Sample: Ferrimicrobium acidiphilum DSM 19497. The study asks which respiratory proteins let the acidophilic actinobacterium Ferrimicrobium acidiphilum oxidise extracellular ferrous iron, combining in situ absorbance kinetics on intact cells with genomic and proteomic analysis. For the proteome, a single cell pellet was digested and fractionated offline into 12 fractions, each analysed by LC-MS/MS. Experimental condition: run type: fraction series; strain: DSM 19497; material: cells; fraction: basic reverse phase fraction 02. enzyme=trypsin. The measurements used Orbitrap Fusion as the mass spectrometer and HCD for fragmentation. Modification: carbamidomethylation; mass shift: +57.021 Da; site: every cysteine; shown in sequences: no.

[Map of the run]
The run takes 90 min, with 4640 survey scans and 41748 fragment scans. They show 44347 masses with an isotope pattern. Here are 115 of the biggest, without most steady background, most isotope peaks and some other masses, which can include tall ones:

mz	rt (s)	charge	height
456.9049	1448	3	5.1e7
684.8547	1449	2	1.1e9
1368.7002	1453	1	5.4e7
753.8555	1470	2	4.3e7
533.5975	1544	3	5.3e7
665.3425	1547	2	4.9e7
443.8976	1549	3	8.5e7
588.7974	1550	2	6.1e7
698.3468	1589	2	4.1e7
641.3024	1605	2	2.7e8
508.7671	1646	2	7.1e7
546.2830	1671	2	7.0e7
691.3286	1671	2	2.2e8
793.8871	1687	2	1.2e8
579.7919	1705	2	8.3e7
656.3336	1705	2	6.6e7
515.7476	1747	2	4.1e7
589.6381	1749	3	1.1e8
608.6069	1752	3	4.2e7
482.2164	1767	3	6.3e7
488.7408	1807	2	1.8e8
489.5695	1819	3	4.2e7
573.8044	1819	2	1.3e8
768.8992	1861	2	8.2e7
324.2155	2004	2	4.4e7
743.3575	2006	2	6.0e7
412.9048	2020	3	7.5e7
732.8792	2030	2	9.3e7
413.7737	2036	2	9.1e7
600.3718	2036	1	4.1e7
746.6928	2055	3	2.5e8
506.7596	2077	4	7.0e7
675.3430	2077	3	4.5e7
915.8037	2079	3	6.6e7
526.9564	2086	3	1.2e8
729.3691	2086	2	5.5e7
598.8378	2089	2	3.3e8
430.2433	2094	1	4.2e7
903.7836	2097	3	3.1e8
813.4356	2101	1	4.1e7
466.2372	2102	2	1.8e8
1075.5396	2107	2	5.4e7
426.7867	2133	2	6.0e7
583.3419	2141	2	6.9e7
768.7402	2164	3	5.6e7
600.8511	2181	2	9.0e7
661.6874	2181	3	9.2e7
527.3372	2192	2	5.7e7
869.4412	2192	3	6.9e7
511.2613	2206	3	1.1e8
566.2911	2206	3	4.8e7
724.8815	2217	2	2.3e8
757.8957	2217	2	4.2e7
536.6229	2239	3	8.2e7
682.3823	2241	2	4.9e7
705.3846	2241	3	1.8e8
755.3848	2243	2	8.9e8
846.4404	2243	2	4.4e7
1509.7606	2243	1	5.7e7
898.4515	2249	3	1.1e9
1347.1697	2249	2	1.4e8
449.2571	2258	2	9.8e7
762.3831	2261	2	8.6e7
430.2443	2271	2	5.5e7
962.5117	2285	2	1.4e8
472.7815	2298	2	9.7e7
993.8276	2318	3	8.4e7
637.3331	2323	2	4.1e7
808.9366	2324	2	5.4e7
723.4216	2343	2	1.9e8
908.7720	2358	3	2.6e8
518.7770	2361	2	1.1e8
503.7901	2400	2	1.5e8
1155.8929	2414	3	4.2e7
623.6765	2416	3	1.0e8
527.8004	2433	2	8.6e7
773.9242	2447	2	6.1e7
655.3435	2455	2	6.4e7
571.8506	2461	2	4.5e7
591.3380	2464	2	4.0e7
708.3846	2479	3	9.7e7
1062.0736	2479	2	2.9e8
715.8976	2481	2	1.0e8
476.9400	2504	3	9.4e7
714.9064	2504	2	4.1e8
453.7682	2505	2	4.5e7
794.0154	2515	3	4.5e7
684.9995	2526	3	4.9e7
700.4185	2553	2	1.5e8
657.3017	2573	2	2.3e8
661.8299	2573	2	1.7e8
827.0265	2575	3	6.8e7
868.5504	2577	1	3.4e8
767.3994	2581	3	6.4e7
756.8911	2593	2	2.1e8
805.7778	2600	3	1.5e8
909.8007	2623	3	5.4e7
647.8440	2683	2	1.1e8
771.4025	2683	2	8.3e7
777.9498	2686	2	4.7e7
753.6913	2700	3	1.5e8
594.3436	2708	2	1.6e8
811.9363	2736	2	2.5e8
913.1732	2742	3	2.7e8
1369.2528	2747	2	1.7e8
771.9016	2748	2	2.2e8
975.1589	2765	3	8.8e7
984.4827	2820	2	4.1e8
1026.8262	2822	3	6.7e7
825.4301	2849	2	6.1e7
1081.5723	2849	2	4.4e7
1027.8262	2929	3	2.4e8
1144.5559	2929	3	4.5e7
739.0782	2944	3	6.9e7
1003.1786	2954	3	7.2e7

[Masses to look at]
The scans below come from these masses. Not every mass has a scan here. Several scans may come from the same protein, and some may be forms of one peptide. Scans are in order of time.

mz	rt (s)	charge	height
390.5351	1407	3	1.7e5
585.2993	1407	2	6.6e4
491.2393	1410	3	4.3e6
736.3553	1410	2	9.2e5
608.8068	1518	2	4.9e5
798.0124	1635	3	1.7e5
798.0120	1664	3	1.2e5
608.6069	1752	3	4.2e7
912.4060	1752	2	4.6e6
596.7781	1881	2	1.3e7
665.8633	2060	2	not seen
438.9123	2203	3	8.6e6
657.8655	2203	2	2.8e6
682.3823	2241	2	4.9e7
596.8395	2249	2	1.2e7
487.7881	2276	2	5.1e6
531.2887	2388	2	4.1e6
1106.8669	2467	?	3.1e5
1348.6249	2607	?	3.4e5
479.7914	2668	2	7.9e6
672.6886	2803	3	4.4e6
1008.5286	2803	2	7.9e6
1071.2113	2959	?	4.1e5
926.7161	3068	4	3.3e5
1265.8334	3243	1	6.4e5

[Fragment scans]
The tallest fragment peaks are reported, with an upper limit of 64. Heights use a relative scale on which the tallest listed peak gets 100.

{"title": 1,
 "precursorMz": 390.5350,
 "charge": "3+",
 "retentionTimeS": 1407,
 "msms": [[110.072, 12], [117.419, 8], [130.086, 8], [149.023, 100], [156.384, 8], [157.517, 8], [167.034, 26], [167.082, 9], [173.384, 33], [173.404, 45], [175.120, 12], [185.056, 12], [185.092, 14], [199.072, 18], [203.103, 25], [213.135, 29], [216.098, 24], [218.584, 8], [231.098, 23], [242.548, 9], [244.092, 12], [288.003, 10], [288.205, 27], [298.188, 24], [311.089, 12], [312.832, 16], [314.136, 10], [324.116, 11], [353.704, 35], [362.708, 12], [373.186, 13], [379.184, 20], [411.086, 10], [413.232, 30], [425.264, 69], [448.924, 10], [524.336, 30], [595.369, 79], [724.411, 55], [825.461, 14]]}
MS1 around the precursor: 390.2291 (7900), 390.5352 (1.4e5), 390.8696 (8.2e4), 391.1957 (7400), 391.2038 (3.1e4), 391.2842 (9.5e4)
Ion assignments: 175.120 y1; 288.205 y2; 425.264 y3; 213.135 y3++; 524.336 y4; 595.369 y5; 298.188 y5++; 724.411 y6; 362.708 y6++; 825.461 y7; 413.232 y7++; 244.092 b2; 353.704 y6-H2O++; 216.098 a2; 185.092 internal TT-H2O; 203.103 internal TT; 231.098 internal ET; 110.072 imm(H)
Top candidate: NETTEAVHLR - very high, 99%

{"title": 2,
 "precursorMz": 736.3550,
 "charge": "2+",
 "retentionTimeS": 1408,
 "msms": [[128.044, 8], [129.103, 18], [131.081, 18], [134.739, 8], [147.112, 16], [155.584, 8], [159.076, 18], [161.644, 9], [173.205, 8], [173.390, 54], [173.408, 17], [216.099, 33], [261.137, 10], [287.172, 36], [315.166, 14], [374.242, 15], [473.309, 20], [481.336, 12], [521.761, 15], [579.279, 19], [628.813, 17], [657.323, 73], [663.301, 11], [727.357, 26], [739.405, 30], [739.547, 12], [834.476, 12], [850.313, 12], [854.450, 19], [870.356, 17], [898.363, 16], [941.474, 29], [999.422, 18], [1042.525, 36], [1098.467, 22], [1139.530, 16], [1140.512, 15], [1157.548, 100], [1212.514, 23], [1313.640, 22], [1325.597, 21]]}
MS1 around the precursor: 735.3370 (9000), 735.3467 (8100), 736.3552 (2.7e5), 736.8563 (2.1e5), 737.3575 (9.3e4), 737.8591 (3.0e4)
Ion assignments: 147.112 y1; 374.242 y3; 473.309 y4; 739.405 y6; 854.450 y7; 941.474 y8; 1042.525 y9; 521.761 y9++; 1157.548 y10; 579.279 y10++; 628.813 y11++; 1313.640 y12; 657.323 y12++; 159.076 b2; 216.099 b3; 315.166 b4; 870.356 b9; 1098.467 b11; 1212.514 b12; 1325.597 b13; 663.301 b13++; 129.103 y1-H2O; 1139.530 y10-H2O; 1140.512 y10-NH3; 131.081 a2; 287.172 a4; 727.357 precursor-H2O++
Top candidate: SAGVDTSDHEVNIK - very high, 99%

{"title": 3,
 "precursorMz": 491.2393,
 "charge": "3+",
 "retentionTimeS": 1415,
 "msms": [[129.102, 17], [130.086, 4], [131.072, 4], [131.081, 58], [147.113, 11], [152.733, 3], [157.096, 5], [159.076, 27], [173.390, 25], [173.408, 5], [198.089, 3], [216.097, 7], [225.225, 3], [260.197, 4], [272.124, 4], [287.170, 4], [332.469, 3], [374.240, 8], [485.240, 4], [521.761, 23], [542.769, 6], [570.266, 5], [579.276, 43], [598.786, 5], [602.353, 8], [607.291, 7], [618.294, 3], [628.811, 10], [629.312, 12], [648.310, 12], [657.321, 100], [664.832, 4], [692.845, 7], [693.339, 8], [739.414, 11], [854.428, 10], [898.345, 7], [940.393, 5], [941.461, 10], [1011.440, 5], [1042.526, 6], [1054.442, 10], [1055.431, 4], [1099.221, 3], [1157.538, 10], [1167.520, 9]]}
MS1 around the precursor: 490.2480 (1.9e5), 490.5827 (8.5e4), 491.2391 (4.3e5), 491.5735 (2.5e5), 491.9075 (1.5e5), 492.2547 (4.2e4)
The same neutral mass as scan 2, at another charge and at about the same time. Shared peaks include that scan's y6, y8, y9, y9++, y10, y10++, y11++ and y12++.
Ion assignments: 147.113 y1; 260.197 y2; 374.240 y3; 602.353 y5; 739.414 y6; 854.428 y7; 941.461 y8; 1042.526 y9; 521.761 y9++; 1157.538 y10; 579.276 y10++; 628.811 y11++; 657.321 y12++; 692.845 y13++; 159.076 b2; 216.097 b3; 129.102 y1-H2O; 130.086 y1-NH3; 570.266 y10-H2O++; 648.310 y12-H2O++; 198.089 b3-H2O; 131.081 a2; 485.240 precursor-H2O+++; 157.096 internal GV; 272.124 internal GVD; 629.312 y11++ isotope
Top candidate: SAGVDTSDHEVNIK - very high, 99%

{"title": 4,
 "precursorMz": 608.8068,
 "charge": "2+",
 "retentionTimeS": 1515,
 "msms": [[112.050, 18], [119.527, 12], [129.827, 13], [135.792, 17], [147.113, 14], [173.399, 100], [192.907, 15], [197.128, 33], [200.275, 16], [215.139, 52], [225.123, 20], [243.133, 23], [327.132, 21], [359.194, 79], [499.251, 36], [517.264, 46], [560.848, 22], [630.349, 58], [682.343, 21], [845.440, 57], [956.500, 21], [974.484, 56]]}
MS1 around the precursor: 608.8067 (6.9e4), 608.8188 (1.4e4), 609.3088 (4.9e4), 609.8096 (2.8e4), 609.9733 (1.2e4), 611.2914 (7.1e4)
Ion assignments: 147.113 y1; 359.194 y3; 517.264 y5; 630.349 y6; 845.440 y8; 974.484 y9; 243.133 b2; 499.251 y5-H2O; 225.123 b2-H2O; 682.343 b6-H2O; 215.139 a2
Top candidate: ELESQLGTPDK - very high, 99%

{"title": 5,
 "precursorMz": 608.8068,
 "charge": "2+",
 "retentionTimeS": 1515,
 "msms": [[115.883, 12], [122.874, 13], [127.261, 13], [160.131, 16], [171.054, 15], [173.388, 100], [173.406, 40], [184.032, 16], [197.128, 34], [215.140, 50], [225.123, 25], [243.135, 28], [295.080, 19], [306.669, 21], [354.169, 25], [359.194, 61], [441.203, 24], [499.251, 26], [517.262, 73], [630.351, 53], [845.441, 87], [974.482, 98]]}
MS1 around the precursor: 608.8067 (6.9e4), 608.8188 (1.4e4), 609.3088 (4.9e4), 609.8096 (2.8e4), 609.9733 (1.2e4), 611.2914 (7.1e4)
Same precursor as scan 4 and at about the same time. Recurring here: that scan's b2, y3, y5, y6, y8 and y9.
Ion assignments: 359.194 y3; 517.262 y5; 630.351 y6; 845.441 y8; 974.482 y9; 243.135 b2; 499.251 y5-H2O; 306.669 y6-H2O++; 225.123 b2-H2O; 354.169 b3-H2O; 441.203 b4-H2O; 215.140 a2
Top candidate: ELESQLGTPDK - very high, 99%

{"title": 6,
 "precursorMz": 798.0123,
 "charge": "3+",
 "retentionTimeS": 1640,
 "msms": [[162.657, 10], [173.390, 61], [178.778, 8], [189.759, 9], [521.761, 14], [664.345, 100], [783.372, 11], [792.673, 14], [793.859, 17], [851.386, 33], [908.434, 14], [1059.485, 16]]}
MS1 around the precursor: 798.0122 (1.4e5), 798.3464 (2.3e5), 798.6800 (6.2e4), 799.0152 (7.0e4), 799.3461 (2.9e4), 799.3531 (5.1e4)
Ion assignments: 521.761 y9++; 793.859 y15++; 851.386 y16++; 1059.485 y20++
Top candidate: CNTDSIDN[Deamidated]SAGVDTSDHEVNIK - very low, 35%; CNTDSIDNSAGVDTSDHEVN[Deamidated]IK - very low, 10%
The peaks do not settle the modification site.

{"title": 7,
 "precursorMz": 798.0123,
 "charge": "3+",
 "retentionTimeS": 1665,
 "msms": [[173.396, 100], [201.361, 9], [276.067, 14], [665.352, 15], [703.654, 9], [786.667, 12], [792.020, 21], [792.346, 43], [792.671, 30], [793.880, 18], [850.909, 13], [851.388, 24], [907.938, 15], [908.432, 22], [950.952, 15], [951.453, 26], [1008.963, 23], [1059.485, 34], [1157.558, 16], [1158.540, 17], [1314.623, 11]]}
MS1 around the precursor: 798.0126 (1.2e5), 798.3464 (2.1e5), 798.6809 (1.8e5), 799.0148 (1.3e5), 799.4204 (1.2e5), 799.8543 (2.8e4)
Ion assignments: 1158.540 y10; 1314.623 y12; 793.880 y15++; 851.388 y16++; 907.938 y17++; 951.453 y18++; 1008.963 y19++; 1059.485 y20++; 792.020 precursor-H2O+++; 792.346 precursor-NH3+++; 908.432 y17++ isotope
Top candidate: CNTDSIDNSAGVDTSDHEVN[Deamidated]IK - low, 60%; CNTDSIDN[Deamidated]SAGVDTSDHEVNIK - very low, 10%
The peaks do not settle the modification site.

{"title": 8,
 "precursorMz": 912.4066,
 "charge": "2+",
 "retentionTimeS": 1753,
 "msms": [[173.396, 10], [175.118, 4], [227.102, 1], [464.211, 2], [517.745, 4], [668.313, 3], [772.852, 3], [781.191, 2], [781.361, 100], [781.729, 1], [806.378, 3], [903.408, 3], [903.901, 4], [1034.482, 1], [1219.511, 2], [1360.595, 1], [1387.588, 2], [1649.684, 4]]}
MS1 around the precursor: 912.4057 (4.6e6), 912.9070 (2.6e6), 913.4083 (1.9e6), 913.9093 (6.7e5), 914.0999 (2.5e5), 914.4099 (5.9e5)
Ion assignments: 175.118 y1; 464.211 y4; 806.378 y7; 1034.482 y9; 517.745 y9++; 668.313 y12++; 781.361 y14++; 903.408 b8; 1360.595 b12; 1649.684 b15; 1219.511 y11-NH3; 772.852 y14-NH3++; 903.901 precursor-NH3++; 227.102 internal PE
Top candidate: FDPEVSDLDRGESSDR - high, 90%

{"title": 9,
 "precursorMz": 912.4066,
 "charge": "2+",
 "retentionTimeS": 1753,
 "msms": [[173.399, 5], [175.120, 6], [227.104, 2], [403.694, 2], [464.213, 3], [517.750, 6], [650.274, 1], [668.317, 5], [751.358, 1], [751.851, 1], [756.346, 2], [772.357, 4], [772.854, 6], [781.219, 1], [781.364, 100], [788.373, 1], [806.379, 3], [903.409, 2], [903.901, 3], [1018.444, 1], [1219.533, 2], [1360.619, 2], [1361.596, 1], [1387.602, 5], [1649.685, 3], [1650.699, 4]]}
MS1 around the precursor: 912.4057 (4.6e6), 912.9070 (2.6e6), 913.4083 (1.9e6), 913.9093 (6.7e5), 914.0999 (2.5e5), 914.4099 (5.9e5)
Same precursor as scan 8 and at about the same time. Shared peaks include scan 8's b12, b15, y1, y4, y7, y9++, y12++ and y14++.
Ion assignments: 175.120 y1; 464.213 y4; 650.274 y6; 806.379 y7; 517.750 y9++; 668.317 y12++; 781.364 y14++; 903.409 b8; 1018.444 b9; 1360.619 b12; 1649.685 b15; 788.373 y7-H2O; 1219.533 y11-NH3; 772.357 y14-H2O++; 772.854 y14-NH3++; 903.901 precursor-NH3++; 227.104 internal PE; 1650.699 b15 isotope
Top candidate: FDPEVSDLDRGESSDR - very high, 99%

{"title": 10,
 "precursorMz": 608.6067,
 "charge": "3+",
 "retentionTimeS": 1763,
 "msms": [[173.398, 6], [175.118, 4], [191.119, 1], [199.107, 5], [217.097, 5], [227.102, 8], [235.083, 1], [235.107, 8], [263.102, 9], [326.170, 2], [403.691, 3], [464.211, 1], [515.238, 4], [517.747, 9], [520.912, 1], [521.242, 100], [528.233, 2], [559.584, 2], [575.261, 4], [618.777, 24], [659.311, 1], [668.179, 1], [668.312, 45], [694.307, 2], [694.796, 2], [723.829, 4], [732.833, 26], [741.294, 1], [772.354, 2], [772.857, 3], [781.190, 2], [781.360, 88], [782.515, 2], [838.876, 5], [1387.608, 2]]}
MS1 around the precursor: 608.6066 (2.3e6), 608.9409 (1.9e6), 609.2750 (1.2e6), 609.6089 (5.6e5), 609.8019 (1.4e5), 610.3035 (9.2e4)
Same neutral mass as scan 8, at another charge and at about the same time. The peaks in common include that scan's y1, y4, y9++, y12++ and y14++.
Ion assignments: 175.118 y1; 464.211 y4; 403.691 y7++; 517.747 y9++; 575.261 y10++; 618.777 y11++; 668.312 y12++; 732.833 y13++; 781.360 y14++; 521.242 y14+++; 838.876 y15++; 559.584 y15+++; 263.102 b2; 659.311 y12-H2O++; 723.829 y13-H2O++; 772.354 y14-H2O++; 235.107 a2; 199.107 internal PE-CO; 227.102 internal PE; 326.170 internal PEV; 528.233 internal PEVSD; 772.857 y14-H2O++ isotope
Top candidate: FDPEVSDLDRGESSDR - very high, 99%

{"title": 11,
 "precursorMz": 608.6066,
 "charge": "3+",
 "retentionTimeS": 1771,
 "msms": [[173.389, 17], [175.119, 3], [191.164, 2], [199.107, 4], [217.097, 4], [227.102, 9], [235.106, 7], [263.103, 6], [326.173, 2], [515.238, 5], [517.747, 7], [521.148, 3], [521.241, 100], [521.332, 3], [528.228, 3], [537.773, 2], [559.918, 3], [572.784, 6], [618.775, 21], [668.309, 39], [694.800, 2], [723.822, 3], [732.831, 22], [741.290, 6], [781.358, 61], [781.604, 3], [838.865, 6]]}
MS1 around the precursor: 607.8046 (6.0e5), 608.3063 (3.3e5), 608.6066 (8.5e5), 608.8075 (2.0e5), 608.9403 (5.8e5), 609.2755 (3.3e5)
Same precursor as scan 10 and at about the same time. Recurring here: scan 10's y1, y9++, y11++, y12++, y13++, y14++, y14+++ and y15++.
Ion assignments: 175.119 y1; 517.747 y9++; 618.775 y11++; 668.309 y12++; 732.831 y13++; 781.358 y14++; 521.241 y14+++; 838.865 y15++; 263.103 b2; 723.822 y13-H2O++; 235.106 a2; 199.107 internal PE-CO; 227.102 internal PE; 326.173 internal PEV; 528.228 internal PEVSD
Top candidate: FDPEVSDLDRGESSDR - high, 90%

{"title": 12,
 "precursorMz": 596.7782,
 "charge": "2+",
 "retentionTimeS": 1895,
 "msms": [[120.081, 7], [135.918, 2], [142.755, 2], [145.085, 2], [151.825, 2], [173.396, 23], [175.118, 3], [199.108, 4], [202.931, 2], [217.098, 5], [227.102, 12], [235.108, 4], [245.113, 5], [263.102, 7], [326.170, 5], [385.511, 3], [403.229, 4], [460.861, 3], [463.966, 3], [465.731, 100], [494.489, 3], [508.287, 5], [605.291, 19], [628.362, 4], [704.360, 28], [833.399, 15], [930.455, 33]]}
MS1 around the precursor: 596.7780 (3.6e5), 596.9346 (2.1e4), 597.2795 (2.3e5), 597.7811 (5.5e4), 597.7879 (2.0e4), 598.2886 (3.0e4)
Relative to scan 11, the neutral mass is about 631.26 Da lighter. Recurring here: that scan's b2 and y1. Shifted by that mass, divided by the ion's charge: that scan's y14++ to 465.731 (y8++ here).
Ion assignments: 175.118 y1; 403.229 y3; 605.291 y5; 704.360 y6; 833.399 y7; 930.455 y8; 465.731 y8++; 263.102 b2; 235.108 a2; 199.108 internal PE-CO; 227.102 internal PE; 326.170 internal PEV; 120.081 imm(F)
Top candidate: FDPEVSDLDR - very high, 99%

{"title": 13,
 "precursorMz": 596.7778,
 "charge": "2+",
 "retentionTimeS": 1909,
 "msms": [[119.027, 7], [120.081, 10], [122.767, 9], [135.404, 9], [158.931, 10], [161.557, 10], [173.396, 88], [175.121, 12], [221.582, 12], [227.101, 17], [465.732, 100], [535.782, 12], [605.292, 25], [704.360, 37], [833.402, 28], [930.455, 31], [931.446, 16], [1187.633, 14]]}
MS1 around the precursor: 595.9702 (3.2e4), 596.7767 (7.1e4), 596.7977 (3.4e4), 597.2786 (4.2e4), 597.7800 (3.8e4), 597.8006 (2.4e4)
Same precursor as scan 12 and at about the same time. Shared peaks include that scan's y1, y5, y6, y7, y8 and y8++.
Ion assignments: 175.121 y1; 605.292 y5; 704.360 y6; 833.402 y7; 930.455 y8; 465.732 y8++; 227.101 internal PE; 120.081 imm(F)
Top candidate: FDPEVSDLDR - very high, 99%

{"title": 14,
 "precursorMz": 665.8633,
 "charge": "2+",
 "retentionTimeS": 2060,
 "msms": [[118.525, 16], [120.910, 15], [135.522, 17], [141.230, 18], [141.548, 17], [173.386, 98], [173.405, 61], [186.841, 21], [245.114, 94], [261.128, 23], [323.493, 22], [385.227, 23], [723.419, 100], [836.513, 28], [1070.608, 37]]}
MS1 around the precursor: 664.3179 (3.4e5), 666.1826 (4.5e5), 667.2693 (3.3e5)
Ion assignments: 723.419 y6; 836.513 y7; 1070.608 y9; 261.128 b2
Top candidate: M[Oxidation]LSFLPEPKPR - high, 90%

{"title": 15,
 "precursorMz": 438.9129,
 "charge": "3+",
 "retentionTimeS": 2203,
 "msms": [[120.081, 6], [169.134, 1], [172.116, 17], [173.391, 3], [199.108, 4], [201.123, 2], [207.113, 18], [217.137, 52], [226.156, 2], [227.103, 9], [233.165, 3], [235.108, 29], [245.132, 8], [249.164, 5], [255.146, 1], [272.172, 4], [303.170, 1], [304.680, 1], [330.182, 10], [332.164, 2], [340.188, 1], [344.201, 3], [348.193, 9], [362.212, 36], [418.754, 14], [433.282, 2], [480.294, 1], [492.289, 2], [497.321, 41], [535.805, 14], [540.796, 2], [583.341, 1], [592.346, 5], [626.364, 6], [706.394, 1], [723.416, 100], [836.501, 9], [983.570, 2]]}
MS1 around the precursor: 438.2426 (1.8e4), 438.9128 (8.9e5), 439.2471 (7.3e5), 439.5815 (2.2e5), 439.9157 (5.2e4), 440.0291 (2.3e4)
Compared with scan 14, this peptide measures about 16.00 Da lighter. The peaks in common include scan 14's y6 and y7. Shifted by that mass: that scan's b2 to 245.132.
Ion assignments: 272.172 y2; 497.321 y4; 249.164 y4++; 626.364 y5; 723.416 y6; 362.212 y6++; 836.501 y7; 418.754 y7++; 983.570 y8; 492.289 y8++; 535.805 y9++; 592.346 y10++; 245.132 b2; 332.164 b3; 255.146 y2-NH3; 480.294 y4-NH3; 304.680 y5-H2O++; 706.394 y6-NH3; 583.341 y10-H2O++; 217.137 a2; 199.108 internal PE-CO; 201.123 internal LS; 207.113 internal SF-CO; 226.156 internal PK; 227.103 internal PE; 235.108 internal SF; 330.182 internal LSF-H2O; 340.188 internal LPE; 348.193 internal LSF; 120.081 imm(F)
Top candidate: MLSFLPEPKPR - very high, 99%

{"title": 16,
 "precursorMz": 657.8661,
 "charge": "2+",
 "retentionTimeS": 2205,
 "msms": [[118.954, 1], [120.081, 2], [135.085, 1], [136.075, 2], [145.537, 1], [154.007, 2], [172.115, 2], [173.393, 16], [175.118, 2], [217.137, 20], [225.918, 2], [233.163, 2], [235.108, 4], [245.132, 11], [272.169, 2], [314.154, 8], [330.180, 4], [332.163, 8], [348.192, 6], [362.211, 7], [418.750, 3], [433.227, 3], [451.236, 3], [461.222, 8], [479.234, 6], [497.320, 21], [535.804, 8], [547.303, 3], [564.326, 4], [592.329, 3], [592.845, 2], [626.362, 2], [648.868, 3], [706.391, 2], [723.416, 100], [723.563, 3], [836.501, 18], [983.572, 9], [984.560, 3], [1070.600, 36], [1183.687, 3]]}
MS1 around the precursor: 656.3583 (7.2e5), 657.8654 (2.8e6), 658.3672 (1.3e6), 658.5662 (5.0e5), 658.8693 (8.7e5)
The same neutral mass as scan 15, at another charge and at about the same time. Recurring here: scan 15's y4, y5, y6, y6++, y7, y7++, y8 and y9++.
Ion assignments: 175.118 y1; 272.169 y2; 497.320 y4; 626.362 y5; 723.416 y6; 362.211 y6++; 836.501 y7; 418.750 y7++; 983.572 y8; 1070.600 y9; 535.804 y9++; 1183.687 y10; 245.132 b2; 332.163 b3; 479.234 b4; 706.391 y6-NH3; 314.154 b3-H2O; 461.222 b4-H2O; 217.137 a2; 451.236 a4; 648.868 precursor-H2O++; 235.108 internal SF; 330.180 internal LSF-H2O; 348.192 internal LSF; 120.081 imm(F)
Top candidate: MLSFLPEPKPR - very high, 99%

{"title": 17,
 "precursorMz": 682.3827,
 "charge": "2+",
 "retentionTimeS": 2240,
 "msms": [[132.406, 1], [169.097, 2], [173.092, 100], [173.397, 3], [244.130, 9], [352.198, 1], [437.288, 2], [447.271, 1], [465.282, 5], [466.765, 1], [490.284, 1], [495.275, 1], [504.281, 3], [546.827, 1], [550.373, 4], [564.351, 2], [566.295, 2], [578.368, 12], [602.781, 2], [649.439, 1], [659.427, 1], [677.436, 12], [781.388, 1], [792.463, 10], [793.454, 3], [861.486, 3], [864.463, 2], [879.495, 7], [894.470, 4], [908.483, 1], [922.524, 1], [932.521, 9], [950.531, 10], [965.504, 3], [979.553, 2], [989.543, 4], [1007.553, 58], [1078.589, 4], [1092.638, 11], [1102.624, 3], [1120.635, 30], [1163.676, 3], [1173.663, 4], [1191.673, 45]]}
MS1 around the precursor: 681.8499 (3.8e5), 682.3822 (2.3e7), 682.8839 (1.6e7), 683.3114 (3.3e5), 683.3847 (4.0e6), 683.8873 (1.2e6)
Ion assignments: 173.092 y2; 244.130 y3; 465.282 b4; 578.368 b5; 677.436 b6; 792.463 b7; 879.495 b8; 950.531 b9; 1007.553 b10; 504.281 b10++; 1120.635 b11; 1191.673 b12; 447.271 b4-H2O; 659.427 b6-H2O; 861.486 b8-H2O; 932.521 b9-H2O; 466.765 b9-H2O++; 989.543 b10-H2O; 495.275 b10-H2O++; 1102.624 b11-H2O; 1173.663 b12-H2O; 437.288 a4; 550.373 a5; 649.439 a6; 979.553 a10; 1092.638 a11; 1163.676 a12; 169.097 internal AP; 352.198 internal LTH
Top candidate: LLTHLVDSAGLAPG - very high, 99%

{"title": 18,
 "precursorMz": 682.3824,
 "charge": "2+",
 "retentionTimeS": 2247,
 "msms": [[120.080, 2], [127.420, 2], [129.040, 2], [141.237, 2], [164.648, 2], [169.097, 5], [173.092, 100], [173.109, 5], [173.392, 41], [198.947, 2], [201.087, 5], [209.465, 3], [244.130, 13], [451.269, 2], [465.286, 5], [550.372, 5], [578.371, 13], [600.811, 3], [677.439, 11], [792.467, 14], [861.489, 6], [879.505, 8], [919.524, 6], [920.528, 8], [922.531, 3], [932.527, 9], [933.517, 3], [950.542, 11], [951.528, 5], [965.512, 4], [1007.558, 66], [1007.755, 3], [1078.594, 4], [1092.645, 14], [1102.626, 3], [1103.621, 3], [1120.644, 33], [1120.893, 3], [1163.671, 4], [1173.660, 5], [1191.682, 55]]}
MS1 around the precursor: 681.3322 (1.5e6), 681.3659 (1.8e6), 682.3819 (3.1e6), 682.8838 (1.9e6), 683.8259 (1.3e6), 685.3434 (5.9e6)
Same precursor as scan 17 and at about the same time. Shared peaks include scan 17's b7, b8, b9, b10, b11, b12, y2 and y3.
Ion assignments: 173.092 y2; 244.130 y3; 465.286 b4; 578.371 b5; 677.439 b6; 792.467 b7; 879.505 b8; 950.542 b9; 1007.558 b10; 1120.644 b11; 1191.682 b12; 861.489 b8-H2O; 932.527 b9-H2O; 1102.626 b11-H2O; 1173.660 b12-H2O; 550.372 a5; 1092.645 a11; 169.097 internal AP; 451.269 internal THLV; 1103.621 b11-H2O isotope
Top candidate: LLTHLVDSAGLAPG - very high, 99%

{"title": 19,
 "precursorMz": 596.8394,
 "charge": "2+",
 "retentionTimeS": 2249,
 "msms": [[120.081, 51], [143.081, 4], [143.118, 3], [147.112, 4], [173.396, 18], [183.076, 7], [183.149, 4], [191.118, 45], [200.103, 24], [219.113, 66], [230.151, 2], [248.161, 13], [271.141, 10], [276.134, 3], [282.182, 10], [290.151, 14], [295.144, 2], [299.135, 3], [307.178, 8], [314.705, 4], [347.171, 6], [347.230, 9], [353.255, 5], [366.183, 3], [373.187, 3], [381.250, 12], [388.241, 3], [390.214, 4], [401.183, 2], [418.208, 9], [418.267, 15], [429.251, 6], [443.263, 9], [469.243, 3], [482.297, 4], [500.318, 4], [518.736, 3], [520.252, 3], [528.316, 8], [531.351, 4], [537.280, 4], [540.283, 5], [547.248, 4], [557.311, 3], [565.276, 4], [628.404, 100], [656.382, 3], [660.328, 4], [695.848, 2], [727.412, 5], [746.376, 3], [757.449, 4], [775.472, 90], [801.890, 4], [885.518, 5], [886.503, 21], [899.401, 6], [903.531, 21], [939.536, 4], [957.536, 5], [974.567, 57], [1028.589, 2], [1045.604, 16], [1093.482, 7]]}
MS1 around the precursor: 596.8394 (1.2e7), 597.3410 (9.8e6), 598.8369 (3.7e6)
Ion assignments: 147.112 y1; 248.161 y2; 347.230 y3; 418.267 y4; 531.351 y5; 628.404 y6; 314.705 y6++; 775.472 y7; 388.241 y7++; 903.531 y8; 974.567 y9; 1045.604 y10; 219.113 b2; 290.151 b3; 418.208 b4; 565.276 b5; 230.151 y2-H2O; 885.518 y8-H2O; 886.503 y8-NH3; 443.263 y8-H2O++; 957.536 y9-NH3; 401.183 b4-NH3; 191.118 a2; 390.214 a4; 537.280 a5; 143.081 internal AA; 200.103 internal AQ; 271.141 internal AAQ; 276.134 internal QF; 282.182 internal PIA; 347.171 internal AQF; 373.187 internal QFP; 381.250 internal PIAV; 429.251 internal FPIA; 482.297 internal PIAVT; 120.081 imm(F)
Top candidate: FAAQFPIAVTK - very high, 99%

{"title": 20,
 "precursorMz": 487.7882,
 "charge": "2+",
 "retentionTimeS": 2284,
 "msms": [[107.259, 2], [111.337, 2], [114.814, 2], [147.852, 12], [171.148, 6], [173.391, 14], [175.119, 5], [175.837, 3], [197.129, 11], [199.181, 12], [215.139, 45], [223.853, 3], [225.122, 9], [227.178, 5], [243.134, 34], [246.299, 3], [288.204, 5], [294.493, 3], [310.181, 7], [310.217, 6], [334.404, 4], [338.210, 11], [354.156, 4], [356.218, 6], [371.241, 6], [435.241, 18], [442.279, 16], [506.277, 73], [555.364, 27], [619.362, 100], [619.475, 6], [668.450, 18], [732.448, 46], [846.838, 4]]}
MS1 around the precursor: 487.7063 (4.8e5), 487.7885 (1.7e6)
Ion assignments: 175.119 y1; 288.204 y2; 435.241 y3; 506.277 y4; 619.362 y5; 310.181 y5++; 732.448 y6; 243.134 b2; 356.218 b3; 371.241 y3-CH4SO; 442.279 y4-CH4SO; 555.364 y5-CH4SO; 668.450 y6-CH4SO; 225.122 b2-H2O; 338.210 b3-H2O; 215.139 a2; 199.181 internal LI-CO; 227.178 internal LI
Top candidate: ELILAM[Oxidation]LR - very high, 99%

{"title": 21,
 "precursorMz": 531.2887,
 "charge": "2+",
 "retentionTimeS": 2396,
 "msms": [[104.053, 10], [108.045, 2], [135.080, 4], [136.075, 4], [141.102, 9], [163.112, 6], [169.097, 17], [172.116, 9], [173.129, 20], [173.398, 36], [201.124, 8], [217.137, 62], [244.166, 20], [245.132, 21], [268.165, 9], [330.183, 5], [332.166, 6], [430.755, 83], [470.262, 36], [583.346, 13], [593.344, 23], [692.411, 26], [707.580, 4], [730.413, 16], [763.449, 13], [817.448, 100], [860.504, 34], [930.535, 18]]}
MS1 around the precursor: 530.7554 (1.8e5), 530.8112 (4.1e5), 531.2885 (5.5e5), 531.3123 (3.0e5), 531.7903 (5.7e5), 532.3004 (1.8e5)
Compared with scan 15, this peptide measures about 253.15 Da lighter. The peaks in common include scan 15's b2 and b3. Shifted by that mass: that scan's y4 to 244.166 (y2 here), y6 to 470.262 (y4 here), y7 to 583.346 (y5 here), y8 to 730.413 (y6 here).
Ion assignments: 244.166 y2; 470.262 y4; 583.346 y5; 730.413 y6; 817.448 y7; 930.535 y8; 245.132 b2; 332.166 b3; 217.137 a2; 173.129 internal LS-CO; 201.124 internal LS; 104.053 imm(M)
Top candidate: MLSFLPEPK - very high, 99%

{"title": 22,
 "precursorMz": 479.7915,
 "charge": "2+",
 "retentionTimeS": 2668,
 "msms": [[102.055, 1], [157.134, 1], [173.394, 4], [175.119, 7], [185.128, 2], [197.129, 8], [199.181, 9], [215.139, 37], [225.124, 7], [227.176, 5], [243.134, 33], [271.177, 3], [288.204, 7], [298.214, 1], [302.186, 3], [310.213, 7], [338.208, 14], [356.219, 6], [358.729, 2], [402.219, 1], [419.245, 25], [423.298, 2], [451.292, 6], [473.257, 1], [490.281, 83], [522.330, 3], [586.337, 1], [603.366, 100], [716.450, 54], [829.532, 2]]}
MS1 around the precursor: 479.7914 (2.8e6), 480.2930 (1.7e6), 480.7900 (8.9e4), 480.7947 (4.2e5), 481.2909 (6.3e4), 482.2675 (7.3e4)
Against scan 20, this peptide measures about 15.99 Da lighter. Recurring here: scan 20's b2, b3, y1 and y2. Shifted by that mass, divided by the ion's charge: scan 20's y3 to 419.245, y4 to 490.281, y5 to 603.366, y5++ to 302.186, y6 to 716.450.
Ion assignments: 175.119 y1; 288.204 y2; 419.245 y3; 490.281 y4; 603.366 y5; 302.186 y5++; 716.450 y6; 358.729 y6++; 829.532 y7; 243.134 b2; 356.219 b3; 271.177 y2-NH3; 402.219 y3-NH3; 473.257 y4-NH3; 586.337 y5-NH3; 225.124 b2-H2O; 338.208 b3-H2O; 451.292 b4-H2O; 522.330 b5-H2O; 102.055 a1; 215.139 a2; 157.134 internal LA-CO; 185.128 internal LA; 199.181 internal LI-CO; 227.176 internal LI; 298.214 internal ILA
Top candidate: ELILAMLR - very high, 99%

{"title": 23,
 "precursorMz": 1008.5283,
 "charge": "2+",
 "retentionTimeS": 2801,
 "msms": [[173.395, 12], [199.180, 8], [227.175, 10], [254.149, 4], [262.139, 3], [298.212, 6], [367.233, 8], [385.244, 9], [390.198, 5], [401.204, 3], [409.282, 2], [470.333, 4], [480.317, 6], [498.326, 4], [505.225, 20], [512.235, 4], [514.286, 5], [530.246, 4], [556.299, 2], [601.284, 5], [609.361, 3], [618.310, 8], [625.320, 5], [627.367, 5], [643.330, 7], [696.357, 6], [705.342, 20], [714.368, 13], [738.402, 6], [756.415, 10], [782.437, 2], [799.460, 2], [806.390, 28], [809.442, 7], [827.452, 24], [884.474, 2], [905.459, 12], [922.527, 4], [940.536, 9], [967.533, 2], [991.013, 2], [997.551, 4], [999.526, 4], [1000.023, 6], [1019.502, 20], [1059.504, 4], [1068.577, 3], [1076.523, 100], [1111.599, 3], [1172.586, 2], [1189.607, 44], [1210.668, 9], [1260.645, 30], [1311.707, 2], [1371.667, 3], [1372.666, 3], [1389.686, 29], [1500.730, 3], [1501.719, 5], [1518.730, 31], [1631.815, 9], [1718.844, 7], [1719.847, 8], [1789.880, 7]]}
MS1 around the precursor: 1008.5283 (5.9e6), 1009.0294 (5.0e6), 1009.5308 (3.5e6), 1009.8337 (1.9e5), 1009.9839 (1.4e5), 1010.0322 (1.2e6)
Ion assignments: 262.139 y2; 390.198 y3; 505.225 y4; 618.310 y5; 705.342 y6; 806.390 y7; 905.459 y8; 1019.502 y9; 1076.523 y10; 1189.607 y11; 1260.645 y12; 1389.686 y13; 1518.730 y14; 1631.815 y15; 1718.844 y16; 1789.880 y17; 227.175 b2; 298.212 b3; 385.244 b4; 498.326 b5; 627.367 b6; 756.415 b7; 827.452 b8; 940.536 b9; 997.551 b10; 1111.599 b11; 1210.668 b12; 1311.707 b13; 601.284 y5-NH3; 1059.504 y10-NH3; 530.246 y10-NH3++; 1172.586 y11-NH3; 1371.667 y13-H2O; 1372.666 y13-NH3; 1500.730 y14-H2O; 367.233 b4-H2O; 480.317 b5-H2O; 609.361 b6-H2O; 738.402 b7-H2O; 809.442 b8-H2O; 922.527 b9-H2O; 199.180 a2; 470.333 a5; 799.460 a8; 999.526 precursor-H2O++; 1000.023 precursor-NH3++; 401.204 internal ASLE; 1719.847 y16 isotope
Top candidate: LIASLEEALGNVTSLDQDK - very high, 99%

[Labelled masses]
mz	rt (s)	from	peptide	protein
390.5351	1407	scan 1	NETTEAVHLR	gdhB
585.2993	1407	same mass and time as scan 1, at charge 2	NETTEAVHLR	gdhB
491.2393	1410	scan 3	SAGVDTSDHEVNIK	gdhB
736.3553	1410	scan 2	SAGVDTSDHEVNIK	gdhB
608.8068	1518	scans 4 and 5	ELESQLGTPDK	gdhB
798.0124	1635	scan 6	CNTDSIDN[Deamidated]SAGVDTSDHEVNIK (only a guess)	gdhB, if the peptide is right
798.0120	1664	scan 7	CNTDSIDNSAGVDTSDHEVN[Deamidated]IK (uncertain)	gdhB, if the peptide is right
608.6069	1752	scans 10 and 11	FDPEVSDLDRGESSDR	gdhB
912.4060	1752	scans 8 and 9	FDPEVSDLDRGESSDR	gdhB
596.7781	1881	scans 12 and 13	FDPEVSDLDR	gdhB
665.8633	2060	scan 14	M[Oxidation]LSFLPEPKPR	gdhB
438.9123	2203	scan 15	MLSFLPEPKPR	gdhB
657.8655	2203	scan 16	MLSFLPEPKPR	gdhB
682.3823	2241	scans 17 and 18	LLTHLVDSAGLAPG	gdhB
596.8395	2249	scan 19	FAAQFPIAVTK	gdhB
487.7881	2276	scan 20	ELILAM[Oxidation]LR	gdhB
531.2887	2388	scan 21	MLSFLPEPK	gdhB
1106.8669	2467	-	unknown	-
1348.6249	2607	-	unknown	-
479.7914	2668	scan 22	ELILAMLR	gdhB
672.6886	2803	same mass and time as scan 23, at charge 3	LIASLEEALGNVTSLDQDK	gdhB
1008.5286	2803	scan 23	LIASLEEALGNVTSLDQDK	gdhB
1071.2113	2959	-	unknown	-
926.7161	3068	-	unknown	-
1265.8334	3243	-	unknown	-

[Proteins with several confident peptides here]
- Scans 1, 2, 3, 4, 5, 8, 9, 10, 11, 12, 13, 14, 15, 16, 17, 18, 19, 20, 21, 22 and 23: 11 peptides of NAD-specific glutamate dehydrogenase (gdhB, A0A0D8FYP6). These scans cover residues 23-33, 174-184, 690-724, 731-738, 757-767, 774-783, 1139-1152 and 1212-1225 of its 1555 residues. Scans 6 and 7 may belong here too.